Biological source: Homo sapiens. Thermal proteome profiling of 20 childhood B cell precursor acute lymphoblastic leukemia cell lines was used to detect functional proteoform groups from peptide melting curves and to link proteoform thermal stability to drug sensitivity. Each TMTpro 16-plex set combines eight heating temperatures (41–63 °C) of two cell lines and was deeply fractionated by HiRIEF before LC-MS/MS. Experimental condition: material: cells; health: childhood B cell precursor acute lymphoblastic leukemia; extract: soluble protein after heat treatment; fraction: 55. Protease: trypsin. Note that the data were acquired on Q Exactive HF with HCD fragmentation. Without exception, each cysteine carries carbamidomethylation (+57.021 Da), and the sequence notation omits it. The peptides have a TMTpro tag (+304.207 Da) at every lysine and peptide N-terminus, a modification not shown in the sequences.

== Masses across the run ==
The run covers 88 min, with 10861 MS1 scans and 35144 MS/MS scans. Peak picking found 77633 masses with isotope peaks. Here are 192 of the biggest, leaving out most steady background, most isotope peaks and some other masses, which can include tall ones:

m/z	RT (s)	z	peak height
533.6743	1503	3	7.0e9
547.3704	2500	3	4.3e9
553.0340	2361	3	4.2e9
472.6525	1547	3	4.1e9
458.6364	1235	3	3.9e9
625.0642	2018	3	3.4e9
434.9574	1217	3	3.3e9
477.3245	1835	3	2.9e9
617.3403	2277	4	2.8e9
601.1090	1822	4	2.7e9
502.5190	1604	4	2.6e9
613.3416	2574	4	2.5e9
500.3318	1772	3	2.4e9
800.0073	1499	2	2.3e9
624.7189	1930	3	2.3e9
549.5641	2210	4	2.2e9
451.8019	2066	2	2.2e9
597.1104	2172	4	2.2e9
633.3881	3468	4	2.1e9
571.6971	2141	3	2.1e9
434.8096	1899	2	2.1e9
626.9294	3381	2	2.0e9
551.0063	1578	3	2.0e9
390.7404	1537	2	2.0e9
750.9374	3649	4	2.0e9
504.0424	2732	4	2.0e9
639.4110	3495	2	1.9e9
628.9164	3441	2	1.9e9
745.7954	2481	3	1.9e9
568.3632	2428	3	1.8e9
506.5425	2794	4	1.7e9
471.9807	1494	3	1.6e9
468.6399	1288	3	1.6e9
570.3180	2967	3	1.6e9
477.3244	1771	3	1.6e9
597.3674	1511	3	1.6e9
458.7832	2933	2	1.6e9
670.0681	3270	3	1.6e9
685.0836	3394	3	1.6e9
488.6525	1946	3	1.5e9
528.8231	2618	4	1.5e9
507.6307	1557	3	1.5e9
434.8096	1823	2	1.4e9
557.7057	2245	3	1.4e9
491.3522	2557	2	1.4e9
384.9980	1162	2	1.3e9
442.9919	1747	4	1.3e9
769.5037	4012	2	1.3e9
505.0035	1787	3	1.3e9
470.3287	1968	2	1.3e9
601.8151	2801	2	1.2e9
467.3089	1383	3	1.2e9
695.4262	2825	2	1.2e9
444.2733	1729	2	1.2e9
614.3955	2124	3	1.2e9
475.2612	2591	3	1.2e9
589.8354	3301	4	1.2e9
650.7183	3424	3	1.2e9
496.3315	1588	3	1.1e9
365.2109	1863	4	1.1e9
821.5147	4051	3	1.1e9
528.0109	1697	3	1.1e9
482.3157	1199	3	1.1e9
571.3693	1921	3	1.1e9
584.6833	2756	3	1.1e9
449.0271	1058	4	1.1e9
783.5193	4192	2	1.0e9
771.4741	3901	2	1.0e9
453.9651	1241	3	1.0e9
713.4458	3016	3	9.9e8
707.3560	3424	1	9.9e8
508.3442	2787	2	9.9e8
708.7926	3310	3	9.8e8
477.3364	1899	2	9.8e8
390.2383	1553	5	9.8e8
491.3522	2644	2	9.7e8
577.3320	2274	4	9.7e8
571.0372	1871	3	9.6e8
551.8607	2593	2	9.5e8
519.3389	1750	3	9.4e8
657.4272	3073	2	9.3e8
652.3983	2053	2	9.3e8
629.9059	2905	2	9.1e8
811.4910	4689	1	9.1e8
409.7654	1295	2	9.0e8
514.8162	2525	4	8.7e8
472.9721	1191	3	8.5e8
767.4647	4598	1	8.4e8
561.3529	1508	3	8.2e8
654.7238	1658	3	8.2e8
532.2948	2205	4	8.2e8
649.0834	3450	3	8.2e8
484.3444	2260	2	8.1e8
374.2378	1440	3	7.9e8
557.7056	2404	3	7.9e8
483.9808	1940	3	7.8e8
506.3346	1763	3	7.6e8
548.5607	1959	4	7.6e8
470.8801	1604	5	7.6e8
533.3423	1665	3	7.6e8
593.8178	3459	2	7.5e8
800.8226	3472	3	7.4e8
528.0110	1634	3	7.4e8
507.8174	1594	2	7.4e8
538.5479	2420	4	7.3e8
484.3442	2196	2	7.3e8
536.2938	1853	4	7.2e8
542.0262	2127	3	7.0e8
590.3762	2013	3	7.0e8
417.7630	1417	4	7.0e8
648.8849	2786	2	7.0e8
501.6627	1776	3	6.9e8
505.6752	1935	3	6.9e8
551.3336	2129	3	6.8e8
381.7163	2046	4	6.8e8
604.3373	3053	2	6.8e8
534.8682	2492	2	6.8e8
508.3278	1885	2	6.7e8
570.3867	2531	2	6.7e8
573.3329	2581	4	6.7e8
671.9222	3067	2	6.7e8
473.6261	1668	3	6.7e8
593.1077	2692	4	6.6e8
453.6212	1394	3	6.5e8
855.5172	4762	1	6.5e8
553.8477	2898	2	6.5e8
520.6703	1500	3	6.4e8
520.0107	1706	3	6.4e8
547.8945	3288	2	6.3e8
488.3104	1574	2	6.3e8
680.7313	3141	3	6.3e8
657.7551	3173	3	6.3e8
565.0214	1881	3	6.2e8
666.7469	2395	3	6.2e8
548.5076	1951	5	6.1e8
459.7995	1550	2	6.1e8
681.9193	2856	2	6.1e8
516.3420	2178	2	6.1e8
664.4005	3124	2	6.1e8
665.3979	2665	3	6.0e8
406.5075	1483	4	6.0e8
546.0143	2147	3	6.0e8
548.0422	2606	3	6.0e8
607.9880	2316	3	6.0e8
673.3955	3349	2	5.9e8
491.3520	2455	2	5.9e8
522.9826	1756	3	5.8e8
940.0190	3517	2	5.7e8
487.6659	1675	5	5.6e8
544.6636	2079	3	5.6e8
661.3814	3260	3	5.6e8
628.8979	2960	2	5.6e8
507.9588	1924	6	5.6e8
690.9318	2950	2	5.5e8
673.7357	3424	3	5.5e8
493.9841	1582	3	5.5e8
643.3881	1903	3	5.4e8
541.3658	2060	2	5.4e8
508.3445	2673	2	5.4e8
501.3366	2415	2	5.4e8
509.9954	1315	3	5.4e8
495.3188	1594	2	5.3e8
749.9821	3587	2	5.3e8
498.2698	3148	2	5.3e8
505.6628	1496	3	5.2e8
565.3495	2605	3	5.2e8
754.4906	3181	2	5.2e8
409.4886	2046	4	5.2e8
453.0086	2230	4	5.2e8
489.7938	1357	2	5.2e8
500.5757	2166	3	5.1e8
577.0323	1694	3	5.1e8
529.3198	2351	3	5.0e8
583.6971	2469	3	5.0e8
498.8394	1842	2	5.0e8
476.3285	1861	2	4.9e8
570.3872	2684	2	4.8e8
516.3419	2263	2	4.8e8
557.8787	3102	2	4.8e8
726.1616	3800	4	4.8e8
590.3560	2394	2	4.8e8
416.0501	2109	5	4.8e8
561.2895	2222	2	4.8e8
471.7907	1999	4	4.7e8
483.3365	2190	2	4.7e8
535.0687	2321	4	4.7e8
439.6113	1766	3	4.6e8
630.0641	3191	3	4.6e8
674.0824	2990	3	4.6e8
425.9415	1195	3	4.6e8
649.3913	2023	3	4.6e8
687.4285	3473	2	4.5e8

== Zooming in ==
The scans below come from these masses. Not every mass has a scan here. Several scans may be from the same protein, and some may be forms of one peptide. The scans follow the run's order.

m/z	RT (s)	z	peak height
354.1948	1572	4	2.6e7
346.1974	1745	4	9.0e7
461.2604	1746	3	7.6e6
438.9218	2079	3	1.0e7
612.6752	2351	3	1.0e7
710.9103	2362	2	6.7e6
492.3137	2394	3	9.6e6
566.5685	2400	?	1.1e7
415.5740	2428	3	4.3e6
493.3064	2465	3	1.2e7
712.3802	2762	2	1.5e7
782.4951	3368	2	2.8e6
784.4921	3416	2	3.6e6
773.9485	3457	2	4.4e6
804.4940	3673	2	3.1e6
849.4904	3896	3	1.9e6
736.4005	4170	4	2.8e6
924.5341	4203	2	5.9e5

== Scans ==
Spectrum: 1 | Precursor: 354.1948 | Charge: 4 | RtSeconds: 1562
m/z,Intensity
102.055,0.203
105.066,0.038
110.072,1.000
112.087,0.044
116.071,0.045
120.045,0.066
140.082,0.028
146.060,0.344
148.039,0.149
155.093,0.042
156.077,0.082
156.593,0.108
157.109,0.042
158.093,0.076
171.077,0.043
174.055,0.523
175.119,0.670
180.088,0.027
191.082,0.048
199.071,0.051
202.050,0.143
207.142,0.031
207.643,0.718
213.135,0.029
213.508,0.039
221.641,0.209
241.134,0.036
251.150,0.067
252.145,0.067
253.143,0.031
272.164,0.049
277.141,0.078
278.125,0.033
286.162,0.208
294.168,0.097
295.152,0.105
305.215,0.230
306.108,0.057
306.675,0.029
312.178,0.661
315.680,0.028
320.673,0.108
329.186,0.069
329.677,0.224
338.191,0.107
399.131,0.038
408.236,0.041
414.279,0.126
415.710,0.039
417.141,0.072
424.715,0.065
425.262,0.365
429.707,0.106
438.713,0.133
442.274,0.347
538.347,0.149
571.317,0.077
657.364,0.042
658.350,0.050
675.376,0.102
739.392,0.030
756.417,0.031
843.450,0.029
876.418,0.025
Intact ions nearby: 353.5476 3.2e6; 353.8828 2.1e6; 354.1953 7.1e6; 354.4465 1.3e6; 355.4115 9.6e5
Ion assignments:
102.06	E immonium
110.07	H immonium
112.09	R-17 immonium
156.59	y2^2+
157.11	y1-18
158.09	y1-17
175.12	y1
213.14	y3^2+
221.64	b1^2+
251.15	internal-LH
286.16	b2^2+
294.17	y2-18
295.15	y2-17
305.22	tag ion
306.11	internal-SW(diox)
312.18	y2
320.67	b3-18^2+
329.68	b3^2+
408.24	y3-17
414.28	a1
425.26	y3
429.71	b4-18^2+
438.71	b4^2+
442.27	b1
538.35	y4
571.32	b2
658.35	b3
739.39	y5-17
756.42	y5
843.45	y6
876.42	b4
Peptide call: HESW(diox)LLHR (probable)
Protein: Deoxycytidine kinase (DCK, P27707)

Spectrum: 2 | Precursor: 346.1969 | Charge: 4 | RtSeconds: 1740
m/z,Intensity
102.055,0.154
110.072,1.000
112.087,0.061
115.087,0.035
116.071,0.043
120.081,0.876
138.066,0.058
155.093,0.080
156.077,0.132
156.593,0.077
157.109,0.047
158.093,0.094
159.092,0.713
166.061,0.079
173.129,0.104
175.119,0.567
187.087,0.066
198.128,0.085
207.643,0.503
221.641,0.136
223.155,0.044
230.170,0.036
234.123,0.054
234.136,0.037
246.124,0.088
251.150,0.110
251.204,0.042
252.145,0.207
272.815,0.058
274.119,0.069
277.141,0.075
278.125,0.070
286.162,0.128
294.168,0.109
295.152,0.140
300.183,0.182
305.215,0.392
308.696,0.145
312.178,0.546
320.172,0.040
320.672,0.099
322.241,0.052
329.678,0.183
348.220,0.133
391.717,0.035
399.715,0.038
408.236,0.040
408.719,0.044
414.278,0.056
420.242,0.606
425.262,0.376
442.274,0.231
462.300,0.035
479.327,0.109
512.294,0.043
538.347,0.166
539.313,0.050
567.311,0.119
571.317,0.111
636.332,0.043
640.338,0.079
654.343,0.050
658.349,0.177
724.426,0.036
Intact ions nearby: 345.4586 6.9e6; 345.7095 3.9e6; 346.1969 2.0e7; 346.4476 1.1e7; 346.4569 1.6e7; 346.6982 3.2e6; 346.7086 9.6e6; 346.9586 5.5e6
Relative to scan 1, this peptide measures about 31.99 Da lighter. Shared peaks include that scan's b2^2+, b3, b3^2+, y1, y2, y2^2+, y3 and y4. Shifted by that mass: scan 1's y5 to 724.43.
Ion assignments:
102.06	E immonium
110.07	H immonium
112.09	R-17 immonium
156.59	y2^2+
157.11	y1-18
158.09	y1-17
159.09	W immonium
175.12	y1
221.64	b1^2+
223.16	internal-LH-28
246.12	internal-SW-28
251.15	internal-LH
274.12	internal-SW
286.16	b2^2+
294.17	y2-18
295.15	y2-17
305.22	tag ion
312.18	y2
320.67	b3-18^2+
329.68	b3^2+
408.24	y3-17
414.28	a1
425.26	y3
442.27	b1
538.35	y4
571.32	b2
640.34	b3-18
658.35	b3
724.43	y5
Peptide call: HESWLLHR (secure)
Protein: Deoxycytidine kinase (DCK, P27707)

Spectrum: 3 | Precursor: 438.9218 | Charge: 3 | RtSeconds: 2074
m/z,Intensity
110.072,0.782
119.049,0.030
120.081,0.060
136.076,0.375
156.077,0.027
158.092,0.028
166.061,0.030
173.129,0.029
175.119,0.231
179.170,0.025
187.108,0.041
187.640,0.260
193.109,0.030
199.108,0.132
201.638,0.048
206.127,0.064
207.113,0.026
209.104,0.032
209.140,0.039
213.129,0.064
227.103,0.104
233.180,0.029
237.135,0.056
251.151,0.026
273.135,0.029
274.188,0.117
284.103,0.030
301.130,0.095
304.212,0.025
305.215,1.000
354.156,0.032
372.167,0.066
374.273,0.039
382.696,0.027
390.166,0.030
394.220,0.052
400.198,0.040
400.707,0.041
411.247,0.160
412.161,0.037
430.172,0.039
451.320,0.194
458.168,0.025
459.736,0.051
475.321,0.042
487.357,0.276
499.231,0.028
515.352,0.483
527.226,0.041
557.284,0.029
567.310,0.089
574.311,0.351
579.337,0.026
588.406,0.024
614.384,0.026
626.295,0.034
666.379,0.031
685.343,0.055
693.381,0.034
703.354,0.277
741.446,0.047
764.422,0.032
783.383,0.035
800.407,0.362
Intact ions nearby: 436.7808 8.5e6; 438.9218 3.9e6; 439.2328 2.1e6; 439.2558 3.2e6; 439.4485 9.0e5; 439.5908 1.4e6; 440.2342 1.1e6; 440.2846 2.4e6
Ion assignments:
110.07	H immonium
136.08	Y immonium
158.09	y1-17
175.12	y1
199.11	internal-PE-28
206.13	y3^2+
209.14	internal-HV-28
227.10	internal-PE
237.14	internal-HV
273.14	internal-YH-28
274.19	y2
301.13	internal-YH
305.22	tag ion
374.27	a1
390.17	internal-PEY
394.22	y3-17
400.20	internal-YHV
400.71	y6^2+
411.25	y3
412.16	internal-EYH-18
430.17	internal-EYH
487.36	a2
515.35	b2
527.23	internal-PEYH
557.28	y4-17
574.31	y4
626.30	internal-PEYHV
685.34	y5-18
703.35	y5
741.45	b4
783.38	y6-17
800.41	y6
Peptide call: PLPEYHVR (secure)
Protein: DNA-dependent protein kinase catalytic subunit (PRKDC, P78527)

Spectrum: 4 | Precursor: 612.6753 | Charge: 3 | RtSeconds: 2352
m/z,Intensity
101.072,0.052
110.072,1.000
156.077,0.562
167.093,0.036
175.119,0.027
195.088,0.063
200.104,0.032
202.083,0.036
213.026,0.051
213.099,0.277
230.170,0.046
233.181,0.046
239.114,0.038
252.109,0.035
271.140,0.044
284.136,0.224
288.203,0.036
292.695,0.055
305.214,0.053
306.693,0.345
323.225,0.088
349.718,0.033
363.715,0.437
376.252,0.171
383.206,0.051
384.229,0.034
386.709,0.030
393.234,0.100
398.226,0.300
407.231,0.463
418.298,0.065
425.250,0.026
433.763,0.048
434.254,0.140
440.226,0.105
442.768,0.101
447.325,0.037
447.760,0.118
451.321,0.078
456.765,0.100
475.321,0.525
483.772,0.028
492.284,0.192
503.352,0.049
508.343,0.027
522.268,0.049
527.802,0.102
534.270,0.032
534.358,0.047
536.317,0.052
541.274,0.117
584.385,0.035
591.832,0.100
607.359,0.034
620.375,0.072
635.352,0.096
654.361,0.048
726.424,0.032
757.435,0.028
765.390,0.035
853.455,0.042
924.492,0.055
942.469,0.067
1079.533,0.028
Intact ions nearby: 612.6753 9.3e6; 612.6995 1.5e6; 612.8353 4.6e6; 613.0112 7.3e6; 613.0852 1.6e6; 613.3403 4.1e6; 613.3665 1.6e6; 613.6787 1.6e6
Ion assignments:
101.07	Q immonium
110.07	H immonium
156.08	y1
195.09	y2-18
200.10	internal-AQ
202.08	internal-NS
213.10	y2
252.11	internal-HN
271.14	y6^2+
284.14	y3
305.21	tag ion
306.69	b3^2+
363.72	b4^2+
376.25	b1
383.21	y4
398.23	b5-18^2+
407.23	b5^2+
440.23	y5
447.33	a2
447.76	b6-18^2+
456.77	b6^2+
475.32	b2
483.77	b7-17^2+
492.28	b7^2+
527.80	b8^2+
541.27	y6
584.39	a3
591.83	b9^2+
654.36	y7
726.42	b4
765.39	y8-17
853.46	y9
924.49	y10
Peptide call: AVHNSVAAQLTGVAGH (secure)
Protein: Zinc finger CCHC domain-containing protein 3 (ZCCHC3, Q9NUD5)

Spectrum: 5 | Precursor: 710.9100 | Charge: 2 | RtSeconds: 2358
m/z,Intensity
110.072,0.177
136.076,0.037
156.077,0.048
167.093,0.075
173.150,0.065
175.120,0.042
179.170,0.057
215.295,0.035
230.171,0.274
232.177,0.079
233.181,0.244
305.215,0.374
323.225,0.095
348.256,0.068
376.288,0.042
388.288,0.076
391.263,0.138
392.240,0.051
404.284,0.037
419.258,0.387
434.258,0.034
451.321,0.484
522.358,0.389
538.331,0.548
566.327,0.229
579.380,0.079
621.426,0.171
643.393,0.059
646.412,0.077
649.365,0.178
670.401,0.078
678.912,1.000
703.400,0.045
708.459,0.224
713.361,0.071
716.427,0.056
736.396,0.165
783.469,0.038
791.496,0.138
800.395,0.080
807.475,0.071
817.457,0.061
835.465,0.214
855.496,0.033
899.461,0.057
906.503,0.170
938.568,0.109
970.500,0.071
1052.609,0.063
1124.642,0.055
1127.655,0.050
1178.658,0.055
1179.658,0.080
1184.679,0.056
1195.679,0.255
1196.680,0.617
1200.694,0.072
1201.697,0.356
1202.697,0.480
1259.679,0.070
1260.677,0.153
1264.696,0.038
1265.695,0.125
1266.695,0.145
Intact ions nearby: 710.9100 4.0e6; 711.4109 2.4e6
Ion assignments:
305.22	tag ion
391.26	a1
419.26	b1
451.32	y1
522.36	y2
538.33	a2
566.33	b2
621.43	y3
649.37	b3-64
678.91	p-64^2+
708.46	y4
713.36	b3
736.40	b4-64
791.50	y5-64
800.40	b4
835.47	b5-64
855.50	y5
899.46	b5
906.50	b6-64
938.57	y6-64
970.50	b6
Peptide call: NFM(ox)SVAK (secure)
Protein: MOB kinase activator 1A (MOB1A, Q9H8S9) (or a close relative)

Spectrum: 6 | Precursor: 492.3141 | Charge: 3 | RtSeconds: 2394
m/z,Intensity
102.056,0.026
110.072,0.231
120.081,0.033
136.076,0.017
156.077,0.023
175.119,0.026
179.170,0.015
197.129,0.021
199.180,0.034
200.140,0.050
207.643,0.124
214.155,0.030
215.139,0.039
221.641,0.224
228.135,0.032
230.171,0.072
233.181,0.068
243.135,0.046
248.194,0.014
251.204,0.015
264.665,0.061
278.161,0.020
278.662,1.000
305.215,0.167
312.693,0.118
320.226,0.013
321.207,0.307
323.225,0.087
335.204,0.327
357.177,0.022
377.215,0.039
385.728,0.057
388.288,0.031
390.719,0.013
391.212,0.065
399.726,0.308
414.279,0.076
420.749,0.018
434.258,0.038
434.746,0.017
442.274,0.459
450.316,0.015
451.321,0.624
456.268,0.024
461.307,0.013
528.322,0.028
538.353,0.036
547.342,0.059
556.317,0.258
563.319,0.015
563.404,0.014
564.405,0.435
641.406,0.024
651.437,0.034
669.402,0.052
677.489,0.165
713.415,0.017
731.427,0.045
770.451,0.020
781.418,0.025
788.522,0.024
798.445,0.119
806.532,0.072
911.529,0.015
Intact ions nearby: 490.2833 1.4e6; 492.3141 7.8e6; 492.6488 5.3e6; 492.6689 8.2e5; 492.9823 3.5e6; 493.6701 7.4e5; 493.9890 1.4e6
Ion assignments:
102.06	E immonium
110.07	H immonium
200.14	internal-NL-28
215.14	internal-LE-28
221.64	b1^2+
228.14	internal-NL
243.14	internal-LE
278.66	b2^2+
305.22	tag ion
335.20	b3^2+
357.18	internal-NLE
390.72	b4-18^2+
391.21	b4-17^2+
399.73	b4^2+
414.28	a1
442.27	b1
451.32	y1
456.27	b5^2+
528.32	a2
556.32	b2
564.41	y2
641.41	a3
669.40	b3
677.49	y3
770.45	a4
781.42	b4-17
788.52	y4-18
798.45	b4
806.53	y4
911.53	b5
Peptide call: HNLEIIK (secure)
Protein: DNA-dependent protein kinase catalytic subunit (PRKDC, P78527)

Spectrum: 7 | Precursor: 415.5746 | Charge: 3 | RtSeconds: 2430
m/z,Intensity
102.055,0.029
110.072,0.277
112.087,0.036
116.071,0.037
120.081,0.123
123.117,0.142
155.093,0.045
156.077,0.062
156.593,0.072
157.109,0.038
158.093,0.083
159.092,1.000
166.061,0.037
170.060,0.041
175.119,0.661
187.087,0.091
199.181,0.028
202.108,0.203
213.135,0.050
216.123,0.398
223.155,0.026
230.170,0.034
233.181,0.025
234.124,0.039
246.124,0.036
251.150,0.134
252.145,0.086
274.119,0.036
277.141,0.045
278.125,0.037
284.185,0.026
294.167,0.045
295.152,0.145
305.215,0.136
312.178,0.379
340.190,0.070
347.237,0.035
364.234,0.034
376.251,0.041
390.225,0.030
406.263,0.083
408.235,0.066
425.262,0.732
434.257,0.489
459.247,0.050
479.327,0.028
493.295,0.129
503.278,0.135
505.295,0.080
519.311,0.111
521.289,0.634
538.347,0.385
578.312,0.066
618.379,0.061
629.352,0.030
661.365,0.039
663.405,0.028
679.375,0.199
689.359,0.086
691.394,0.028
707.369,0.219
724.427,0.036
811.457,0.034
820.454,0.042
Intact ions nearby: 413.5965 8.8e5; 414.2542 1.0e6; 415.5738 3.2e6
Relative to scan 2, this peptide measures about 137.06 Da lighter. Shared peaks include that scan's y1, y2, y2^2+, y3, y4 and y5. Moved by the same mass: scan 2's b2 to 434.26 (b1 here), b3 to 521.29 (b2 here).
Ion assignments:
102.06	E immonium
110.07	H immonium
112.09	R-17 immonium
156.59	y2^2+
157.11	y1-18
158.09	y1-17
159.09	W immonium
175.12	y1
213.14	y3^2+
223.16	internal-LH-28
246.12	internal-SW-28
251.15	internal-LH
274.12	internal-SW
294.17	y2-18
295.15	y2-17
305.22	tag ion
312.18	y2
364.23	internal-LLH
406.26	a1
408.24	y3-17
425.26	y3
434.26	b1
493.30	a2
503.28	b2-18
521.29	b2
538.35	y4
679.38	a3
689.36	b3-18
707.37	b3
724.43	y5
811.46	y6
820.45	b4
Peptide call: ESWLLHR (secure)
Protein: Deoxycytidine kinase (DCK, P27707)

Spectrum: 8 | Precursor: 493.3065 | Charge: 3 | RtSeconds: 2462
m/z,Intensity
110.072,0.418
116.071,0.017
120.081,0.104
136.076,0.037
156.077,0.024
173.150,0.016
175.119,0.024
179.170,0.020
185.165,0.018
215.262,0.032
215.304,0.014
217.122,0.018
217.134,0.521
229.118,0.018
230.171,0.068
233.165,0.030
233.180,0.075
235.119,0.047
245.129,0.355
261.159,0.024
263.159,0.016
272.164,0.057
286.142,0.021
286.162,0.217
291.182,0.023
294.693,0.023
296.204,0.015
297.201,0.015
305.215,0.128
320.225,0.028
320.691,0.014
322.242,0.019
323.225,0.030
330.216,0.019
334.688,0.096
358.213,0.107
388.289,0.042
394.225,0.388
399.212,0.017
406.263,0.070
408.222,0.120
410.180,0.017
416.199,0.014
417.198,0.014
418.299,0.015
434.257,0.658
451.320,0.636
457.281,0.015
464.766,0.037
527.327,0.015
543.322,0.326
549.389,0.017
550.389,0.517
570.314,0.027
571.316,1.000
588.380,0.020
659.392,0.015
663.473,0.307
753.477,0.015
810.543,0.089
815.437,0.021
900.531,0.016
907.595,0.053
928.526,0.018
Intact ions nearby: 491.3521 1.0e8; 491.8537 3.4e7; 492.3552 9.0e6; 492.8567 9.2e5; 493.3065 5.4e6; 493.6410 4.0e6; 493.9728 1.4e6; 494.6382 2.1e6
Ion assignments:
110.07	H immonium
120.08	F immonium
217.13	internal-PF-28
233.17	internal-FL-28
235.12	internal-HP
245.13	internal-PF
261.16	internal-FL
286.16	b2^2+
305.22	tag ion
334.69	b3^2+
358.21	internal-PFL
406.26	a1
408.22	b4^2+
434.26	b1
451.32	y1
457.28	internal-PFLV
464.77	b5^2+
543.32	a2
550.39	y2
571.32	b2
663.47	y3
810.54	y4
815.44	b4
900.53	a5
907.60	y5
928.53	b5
Peptide call: EHPFLVK (secure)
Protein: DNA-dependent protein kinase catalytic subunit (PRKDC, P78527)

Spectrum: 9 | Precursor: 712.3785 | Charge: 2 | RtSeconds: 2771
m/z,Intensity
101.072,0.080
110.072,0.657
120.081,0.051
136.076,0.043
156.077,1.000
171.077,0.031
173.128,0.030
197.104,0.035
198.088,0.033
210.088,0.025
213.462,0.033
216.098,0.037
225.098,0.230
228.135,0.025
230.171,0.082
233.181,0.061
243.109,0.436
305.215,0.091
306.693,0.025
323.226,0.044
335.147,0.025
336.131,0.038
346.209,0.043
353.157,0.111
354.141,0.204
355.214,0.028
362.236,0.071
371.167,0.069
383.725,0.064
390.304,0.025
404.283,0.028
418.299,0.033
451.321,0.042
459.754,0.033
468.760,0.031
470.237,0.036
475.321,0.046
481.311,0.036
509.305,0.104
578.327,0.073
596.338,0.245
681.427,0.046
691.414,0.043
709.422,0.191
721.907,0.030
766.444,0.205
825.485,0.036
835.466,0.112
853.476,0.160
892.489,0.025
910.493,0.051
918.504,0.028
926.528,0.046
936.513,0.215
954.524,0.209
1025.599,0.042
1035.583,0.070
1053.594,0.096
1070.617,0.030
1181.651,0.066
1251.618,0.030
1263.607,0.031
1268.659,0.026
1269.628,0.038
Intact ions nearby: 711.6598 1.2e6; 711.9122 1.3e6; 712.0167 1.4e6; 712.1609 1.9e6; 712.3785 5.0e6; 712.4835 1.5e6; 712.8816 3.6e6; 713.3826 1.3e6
Ion assignments:
101.07	Q immonium
110.07	H immonium
120.08	F immonium
156.08	y1
198.09	internal-QS-18
216.10	internal-QS
225.10	y2-18
228.14	internal-VQ
243.11	y2
305.22	tag ion
353.16	y3-18
354.14	y3-17
362.24	b1
371.17	y3
470.24	y4
481.31	a2
509.31	b2
578.33	b3-18
596.34	b3
681.43	a4
691.41	b4-18
709.42	b4
766.44	b5
825.49	a6
835.47	b6-18
853.48	b6
926.53	a7
936.51	b7-18
954.52	b7
1025.60	a8
1035.58	b8-18
1053.59	b8
1181.65	b9
Peptide call: GFSLGSTVQSH (secure)
Protein: Guanylate-binding protein 1 (GBP1, P32455)

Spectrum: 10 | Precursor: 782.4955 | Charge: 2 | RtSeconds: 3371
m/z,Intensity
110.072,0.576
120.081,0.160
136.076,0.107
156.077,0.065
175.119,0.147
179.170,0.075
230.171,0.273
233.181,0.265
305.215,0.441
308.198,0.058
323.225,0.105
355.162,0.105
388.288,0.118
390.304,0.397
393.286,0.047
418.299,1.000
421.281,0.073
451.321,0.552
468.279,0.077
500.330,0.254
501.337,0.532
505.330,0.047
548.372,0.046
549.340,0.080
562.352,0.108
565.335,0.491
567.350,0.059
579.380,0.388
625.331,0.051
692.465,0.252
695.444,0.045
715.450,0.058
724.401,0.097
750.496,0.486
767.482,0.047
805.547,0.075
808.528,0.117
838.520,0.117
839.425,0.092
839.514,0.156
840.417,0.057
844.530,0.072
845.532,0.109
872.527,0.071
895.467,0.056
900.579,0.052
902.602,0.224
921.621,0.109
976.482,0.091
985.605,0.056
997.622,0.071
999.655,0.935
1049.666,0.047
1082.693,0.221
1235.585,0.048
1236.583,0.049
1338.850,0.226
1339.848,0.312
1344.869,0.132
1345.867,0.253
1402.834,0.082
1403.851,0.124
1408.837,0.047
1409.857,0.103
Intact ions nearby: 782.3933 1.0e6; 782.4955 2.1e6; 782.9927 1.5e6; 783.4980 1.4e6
Ion assignments:
305.22	tag ion
308.20	internal-PPL
390.30	a1
418.30	b1
421.28	internal-PPLI
451.32	y1
500.33	y6^2+
501.34	b2-64
549.34	internal-PPLIQ
562.35	y2-17
565.34	b2
579.38	y2
692.47	y3
695.44	b4-64
750.50	p-64^2+
805.55	y4
808.53	b5-64
844.53	a5
872.53	b5
902.60	y5
985.61	b6
999.66	y6
1049.67	b7-64
1082.69	y7-64
Peptide call: LM(ox)PPLIQK (secure)
Protein: Transportin-1 (TNPO1, Q92973) (or a close relative)

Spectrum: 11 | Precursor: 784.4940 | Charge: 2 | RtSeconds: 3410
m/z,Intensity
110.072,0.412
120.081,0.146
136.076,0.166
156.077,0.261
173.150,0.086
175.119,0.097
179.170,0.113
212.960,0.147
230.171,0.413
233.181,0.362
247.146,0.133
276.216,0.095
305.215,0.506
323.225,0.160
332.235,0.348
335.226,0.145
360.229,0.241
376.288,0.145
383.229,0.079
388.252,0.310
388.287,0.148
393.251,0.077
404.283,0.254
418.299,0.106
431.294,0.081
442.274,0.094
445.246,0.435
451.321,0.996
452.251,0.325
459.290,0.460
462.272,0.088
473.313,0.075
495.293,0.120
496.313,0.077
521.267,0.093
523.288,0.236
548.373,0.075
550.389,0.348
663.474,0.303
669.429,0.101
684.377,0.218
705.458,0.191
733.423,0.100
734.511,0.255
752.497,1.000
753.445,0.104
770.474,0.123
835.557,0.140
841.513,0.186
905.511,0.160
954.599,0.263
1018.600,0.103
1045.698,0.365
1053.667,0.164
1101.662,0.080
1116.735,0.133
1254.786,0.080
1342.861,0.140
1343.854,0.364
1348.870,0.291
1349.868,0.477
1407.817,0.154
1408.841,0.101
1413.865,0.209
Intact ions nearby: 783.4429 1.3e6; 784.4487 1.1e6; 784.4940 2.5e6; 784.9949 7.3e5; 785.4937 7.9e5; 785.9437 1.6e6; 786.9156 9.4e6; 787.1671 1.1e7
Ion assignments:
305.22	tag ion
383.23	internal-APLT
451.32	y1
452.25	b1
459.29	b2-64
495.29	a2
496.31	internal-PLTAL
523.29	b2
550.39	y2
663.47	y3
669.43	b4-64
733.42	b4
734.51	y4
752.50	p-64^2+
770.47	b5-64
835.56	y5
841.51	b6-64
905.51	b6
954.60	b7-64
1018.60	b7
1045.70	y7
1053.67	b8-64
1116.74	y8
Peptide call: M(ox)APLTALVK (secure)
Protein: DNA-dependent protein kinase catalytic subunit (PRKDC, P78527)

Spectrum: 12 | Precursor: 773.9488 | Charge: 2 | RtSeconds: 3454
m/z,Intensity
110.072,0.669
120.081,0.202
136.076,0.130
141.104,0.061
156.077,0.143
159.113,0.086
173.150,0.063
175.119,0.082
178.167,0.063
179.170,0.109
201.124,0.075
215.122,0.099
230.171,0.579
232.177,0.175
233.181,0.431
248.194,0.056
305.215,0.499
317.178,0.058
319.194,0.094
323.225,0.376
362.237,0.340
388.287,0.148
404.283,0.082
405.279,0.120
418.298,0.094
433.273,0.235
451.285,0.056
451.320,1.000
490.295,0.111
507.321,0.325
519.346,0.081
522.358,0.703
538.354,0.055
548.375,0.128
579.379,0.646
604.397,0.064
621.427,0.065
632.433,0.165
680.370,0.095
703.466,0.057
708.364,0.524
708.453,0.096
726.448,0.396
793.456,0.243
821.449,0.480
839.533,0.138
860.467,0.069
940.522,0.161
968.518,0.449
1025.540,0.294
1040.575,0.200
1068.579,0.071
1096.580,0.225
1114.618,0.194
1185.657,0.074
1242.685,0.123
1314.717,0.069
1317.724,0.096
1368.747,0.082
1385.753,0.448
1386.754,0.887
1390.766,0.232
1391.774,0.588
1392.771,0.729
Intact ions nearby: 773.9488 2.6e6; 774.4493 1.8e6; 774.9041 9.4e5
Ion assignments:
120.08	F immonium
305.22	tag ion
362.24	b1
405.28	a2
433.27	b2
451.32	y1
490.30	b3
522.36	y2
579.38	y3
680.37	a4
708.36	b4
726.45	y4
793.46	a5
821.45	b5
839.53	y5
940.52	a6
968.52	b6
1025.54	b7
1040.58	y6-17
1068.58	a8
1096.58	b8
1114.62	y7
1185.66	y8
Peptide call: GAGW(diox)LFGAK (probable)
Protein: Serine/threonine-protein phosphatase 6 catalytic subunit (PPP6C, O00743)

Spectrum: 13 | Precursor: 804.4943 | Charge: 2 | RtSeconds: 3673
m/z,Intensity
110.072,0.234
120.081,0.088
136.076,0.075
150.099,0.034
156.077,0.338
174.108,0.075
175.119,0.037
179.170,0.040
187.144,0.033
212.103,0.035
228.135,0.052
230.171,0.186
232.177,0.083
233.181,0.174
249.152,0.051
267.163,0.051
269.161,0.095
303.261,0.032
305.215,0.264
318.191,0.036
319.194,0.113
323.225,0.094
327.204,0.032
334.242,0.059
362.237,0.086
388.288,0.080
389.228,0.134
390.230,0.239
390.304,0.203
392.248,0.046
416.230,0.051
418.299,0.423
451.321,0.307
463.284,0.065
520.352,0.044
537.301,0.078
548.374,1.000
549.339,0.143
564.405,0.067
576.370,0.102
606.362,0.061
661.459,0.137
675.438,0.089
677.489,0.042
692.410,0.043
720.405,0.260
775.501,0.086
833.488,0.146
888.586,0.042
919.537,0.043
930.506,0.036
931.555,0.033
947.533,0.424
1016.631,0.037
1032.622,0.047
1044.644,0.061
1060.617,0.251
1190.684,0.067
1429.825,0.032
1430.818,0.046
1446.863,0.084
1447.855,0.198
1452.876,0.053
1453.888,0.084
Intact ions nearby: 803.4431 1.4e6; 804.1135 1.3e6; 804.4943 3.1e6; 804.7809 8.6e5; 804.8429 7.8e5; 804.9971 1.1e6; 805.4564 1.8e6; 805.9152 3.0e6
Ion assignments:
228.14	internal-NL
305.22	tag ion
390.30	a1
418.30	b1
451.32	y1
548.37	y2
549.34	b2
606.36	b3
661.46	y3
692.41	a4
720.41	b4
775.50	y4
833.49	b5
888.59	y5
919.54	a6
930.51	b6-17
947.53	b6
1032.62	a7
1060.62	b7
1190.68	y8
Peptide call: IMGNLNLPK (secure)
Protein: Persulfide dioxygenase ETHE1, mitochondrial (ETHE1, O95571)

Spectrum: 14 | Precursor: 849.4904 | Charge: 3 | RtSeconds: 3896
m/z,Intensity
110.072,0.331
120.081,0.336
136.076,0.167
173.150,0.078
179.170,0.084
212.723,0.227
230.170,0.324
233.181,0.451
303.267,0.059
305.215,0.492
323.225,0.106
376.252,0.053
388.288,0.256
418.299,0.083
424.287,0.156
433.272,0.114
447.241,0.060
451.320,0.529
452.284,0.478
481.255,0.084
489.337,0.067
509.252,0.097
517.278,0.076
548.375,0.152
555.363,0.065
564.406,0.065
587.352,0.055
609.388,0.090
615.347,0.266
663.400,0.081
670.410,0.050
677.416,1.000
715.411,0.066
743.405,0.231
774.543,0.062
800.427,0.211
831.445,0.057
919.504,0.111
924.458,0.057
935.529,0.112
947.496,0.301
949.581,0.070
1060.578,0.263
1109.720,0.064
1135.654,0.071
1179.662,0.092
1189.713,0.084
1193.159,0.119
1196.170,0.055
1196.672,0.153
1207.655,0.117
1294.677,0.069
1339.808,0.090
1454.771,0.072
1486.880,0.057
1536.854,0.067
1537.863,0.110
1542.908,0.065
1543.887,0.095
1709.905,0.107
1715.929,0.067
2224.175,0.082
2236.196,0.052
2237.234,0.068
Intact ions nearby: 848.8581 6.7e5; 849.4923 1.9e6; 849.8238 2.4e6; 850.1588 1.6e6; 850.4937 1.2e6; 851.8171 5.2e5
Ion assignments:
120.08	F immonium
136.08	Y immonium
305.22	tag ion
424.29	a1
451.32	y1
452.28	b1
555.36	y4^2+
587.35	a2
615.35	b2
663.40	internal-SE(me)K
670.41	y6^2+
677.42	y3
715.41	a3
743.41	b3
800.43	b4
919.50	a5
935.53	b10^2+
947.50	b5
1060.58	b6
1109.72	y4
1207.66	b7
1294.68	b8
1339.81	y6
1486.88	y7
Peptide call: FYQGFLFSE(me)KPEK (probable)
Protein: DNA-dependent protein kinase catalytic subunit (PRKDC, P78527)

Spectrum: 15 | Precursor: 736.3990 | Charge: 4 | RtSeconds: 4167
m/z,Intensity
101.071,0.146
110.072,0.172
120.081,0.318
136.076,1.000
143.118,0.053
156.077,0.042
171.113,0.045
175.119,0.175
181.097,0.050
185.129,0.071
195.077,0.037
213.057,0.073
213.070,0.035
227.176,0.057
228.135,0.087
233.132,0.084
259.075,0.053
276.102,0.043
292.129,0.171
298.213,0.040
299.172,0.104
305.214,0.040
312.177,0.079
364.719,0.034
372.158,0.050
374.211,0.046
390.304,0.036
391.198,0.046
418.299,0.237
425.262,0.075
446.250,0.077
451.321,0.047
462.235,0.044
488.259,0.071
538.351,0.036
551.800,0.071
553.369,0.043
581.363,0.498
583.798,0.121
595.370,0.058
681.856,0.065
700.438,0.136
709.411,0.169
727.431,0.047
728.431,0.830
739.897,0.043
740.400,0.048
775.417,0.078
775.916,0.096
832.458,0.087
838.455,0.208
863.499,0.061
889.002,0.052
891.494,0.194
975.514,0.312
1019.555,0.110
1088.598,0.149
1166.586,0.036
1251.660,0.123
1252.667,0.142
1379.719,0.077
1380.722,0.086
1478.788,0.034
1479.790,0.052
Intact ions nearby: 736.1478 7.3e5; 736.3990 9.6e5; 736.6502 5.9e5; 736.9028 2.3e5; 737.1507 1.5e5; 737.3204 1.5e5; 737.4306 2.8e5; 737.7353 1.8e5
Ion assignments:
101.07	Q immonium
110.07	H immonium
120.08	F immonium
136.08	Y immonium
143.12	internal-AV-28
171.11	internal-AV
175.12	y1
185.13	internal-LA
227.18	internal-LL
228.14	internal-VQ
276.10	internal-QM(ox)
292.13	internal-YQ
298.21	internal-LLA
299.17	internal-AVQ
305.21	tag ion
312.18	y2
374.21	internal-M(ox)LL
390.30	a1
391.20	internal-VQY
418.30	b1
425.26	y3
462.24	internal-AVQY
488.26	y8^2+
538.35	y4
553.37	a2
581.36	b2
595.37	y5
681.86	y11-17^2+
700.44	a3
709.41	y6
728.43	b3
739.90	y12^2+
740.40	y12^2+ isotope
775.42	y13^2+
775.92	y13^2+ isotope
838.46	y7
863.50	a4
891.49	b4
975.51	y8
1019.56	b5
1088.60	y9
1166.59	b6
1251.66	y10
1252.67	y10 isotope
1379.72	y11
1380.72	y11 isotope
1478.79	y12
1479.79	y12 isotope
Peptide call: LYFYQM(ox)LLAVQYLHENGIIHR with an M+1 precursor (secure)
Protein: Serine/threonine-protein kinase Chk2 (CHEK2, O96017)

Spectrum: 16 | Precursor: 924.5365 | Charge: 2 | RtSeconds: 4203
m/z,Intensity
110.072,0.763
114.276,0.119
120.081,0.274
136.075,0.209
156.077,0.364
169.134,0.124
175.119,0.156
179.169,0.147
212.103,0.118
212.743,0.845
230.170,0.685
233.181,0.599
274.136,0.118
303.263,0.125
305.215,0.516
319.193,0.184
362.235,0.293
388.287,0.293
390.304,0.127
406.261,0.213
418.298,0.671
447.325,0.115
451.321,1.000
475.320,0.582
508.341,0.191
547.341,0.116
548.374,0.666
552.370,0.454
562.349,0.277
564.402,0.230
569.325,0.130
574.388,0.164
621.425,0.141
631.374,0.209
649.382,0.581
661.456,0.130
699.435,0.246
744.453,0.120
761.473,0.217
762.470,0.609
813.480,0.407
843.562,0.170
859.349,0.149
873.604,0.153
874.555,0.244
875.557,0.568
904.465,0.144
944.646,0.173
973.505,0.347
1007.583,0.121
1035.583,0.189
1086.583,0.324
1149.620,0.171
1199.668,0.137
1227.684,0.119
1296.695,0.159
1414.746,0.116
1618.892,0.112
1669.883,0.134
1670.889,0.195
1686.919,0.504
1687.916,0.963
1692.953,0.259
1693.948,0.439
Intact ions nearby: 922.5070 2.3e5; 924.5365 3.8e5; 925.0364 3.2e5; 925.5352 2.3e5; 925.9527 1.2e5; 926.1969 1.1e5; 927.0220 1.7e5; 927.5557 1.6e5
Ion assignments:
120.08	F immonium
305.22	tag ion
362.24	b1
447.33	a2
451.32	y1
475.32	b2
552.37	y2
562.35	b3
631.37	b4-18
649.38	b4
699.44	y3
744.45	b5-18
762.47	b5
813.48	y4
875.56	b6
973.51	y5
1007.58	a7
1035.58	b7
1086.58	y6
1149.62	b8
1199.67	y7
1296.70	b9
Peptide call: GLSSLLCNFTK (secure)
Protein: DNA-dependent protein kinase catalytic subunit (PRKDC, P78527)

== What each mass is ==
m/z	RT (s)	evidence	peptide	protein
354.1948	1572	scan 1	HESW(diox)LLHR	DCK
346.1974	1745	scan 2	HESWLLHR	DCK
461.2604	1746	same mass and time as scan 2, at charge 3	HESWLLHR	DCK
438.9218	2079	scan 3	PLPEYHVR	PRKDC
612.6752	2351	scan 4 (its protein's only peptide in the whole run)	AVHNSVAAQLTGVAGH	ZCCHC3 (rests on one peptide)
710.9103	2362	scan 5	NFM(ox)SVAK	MOB1A (or a close relative)
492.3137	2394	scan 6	HNLEIIK	PRKDC
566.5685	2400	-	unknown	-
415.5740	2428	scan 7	ESWLLHR	DCK
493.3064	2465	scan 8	EHPFLVK	PRKDC
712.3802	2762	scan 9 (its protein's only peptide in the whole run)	GFSLGSTVQSH	GBP1 (rests on one peptide)
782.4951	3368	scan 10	LM(ox)PPLIQK	TNPO1 (or a close relative)
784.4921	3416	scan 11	M(ox)APLTALVK	PRKDC
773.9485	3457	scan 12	GAGW(diox)LFGAK	PPP6C
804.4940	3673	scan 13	IMGNLNLPK	ETHE1
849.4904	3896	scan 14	FYQGFLFSE(me)KPEK	PRKDC
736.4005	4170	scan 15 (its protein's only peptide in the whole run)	LYFYQM(ox)LLAVQYLHENGIIHR with an M+1 precursor	CHEK2 (rests on one peptide)
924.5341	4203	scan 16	GLSSLLCNFTK	PRKDC

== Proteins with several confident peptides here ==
- Scans 1, 2 and 7: 2 peptides of Deoxycytidine kinase (DCK, P27707). These scans cover residues 212-219 of its 260 residues.
- Scans 3, 6, 8, 11, 14 and 16: 6 peptides of DNA-dependent protein kinase catalytic subunit (PRKDC, P78527). These scans cover residues 226-236, 1961-1973, 2094-2102, 2233-2239, 3711-3718 and 3747-3753 of its 4128 residues.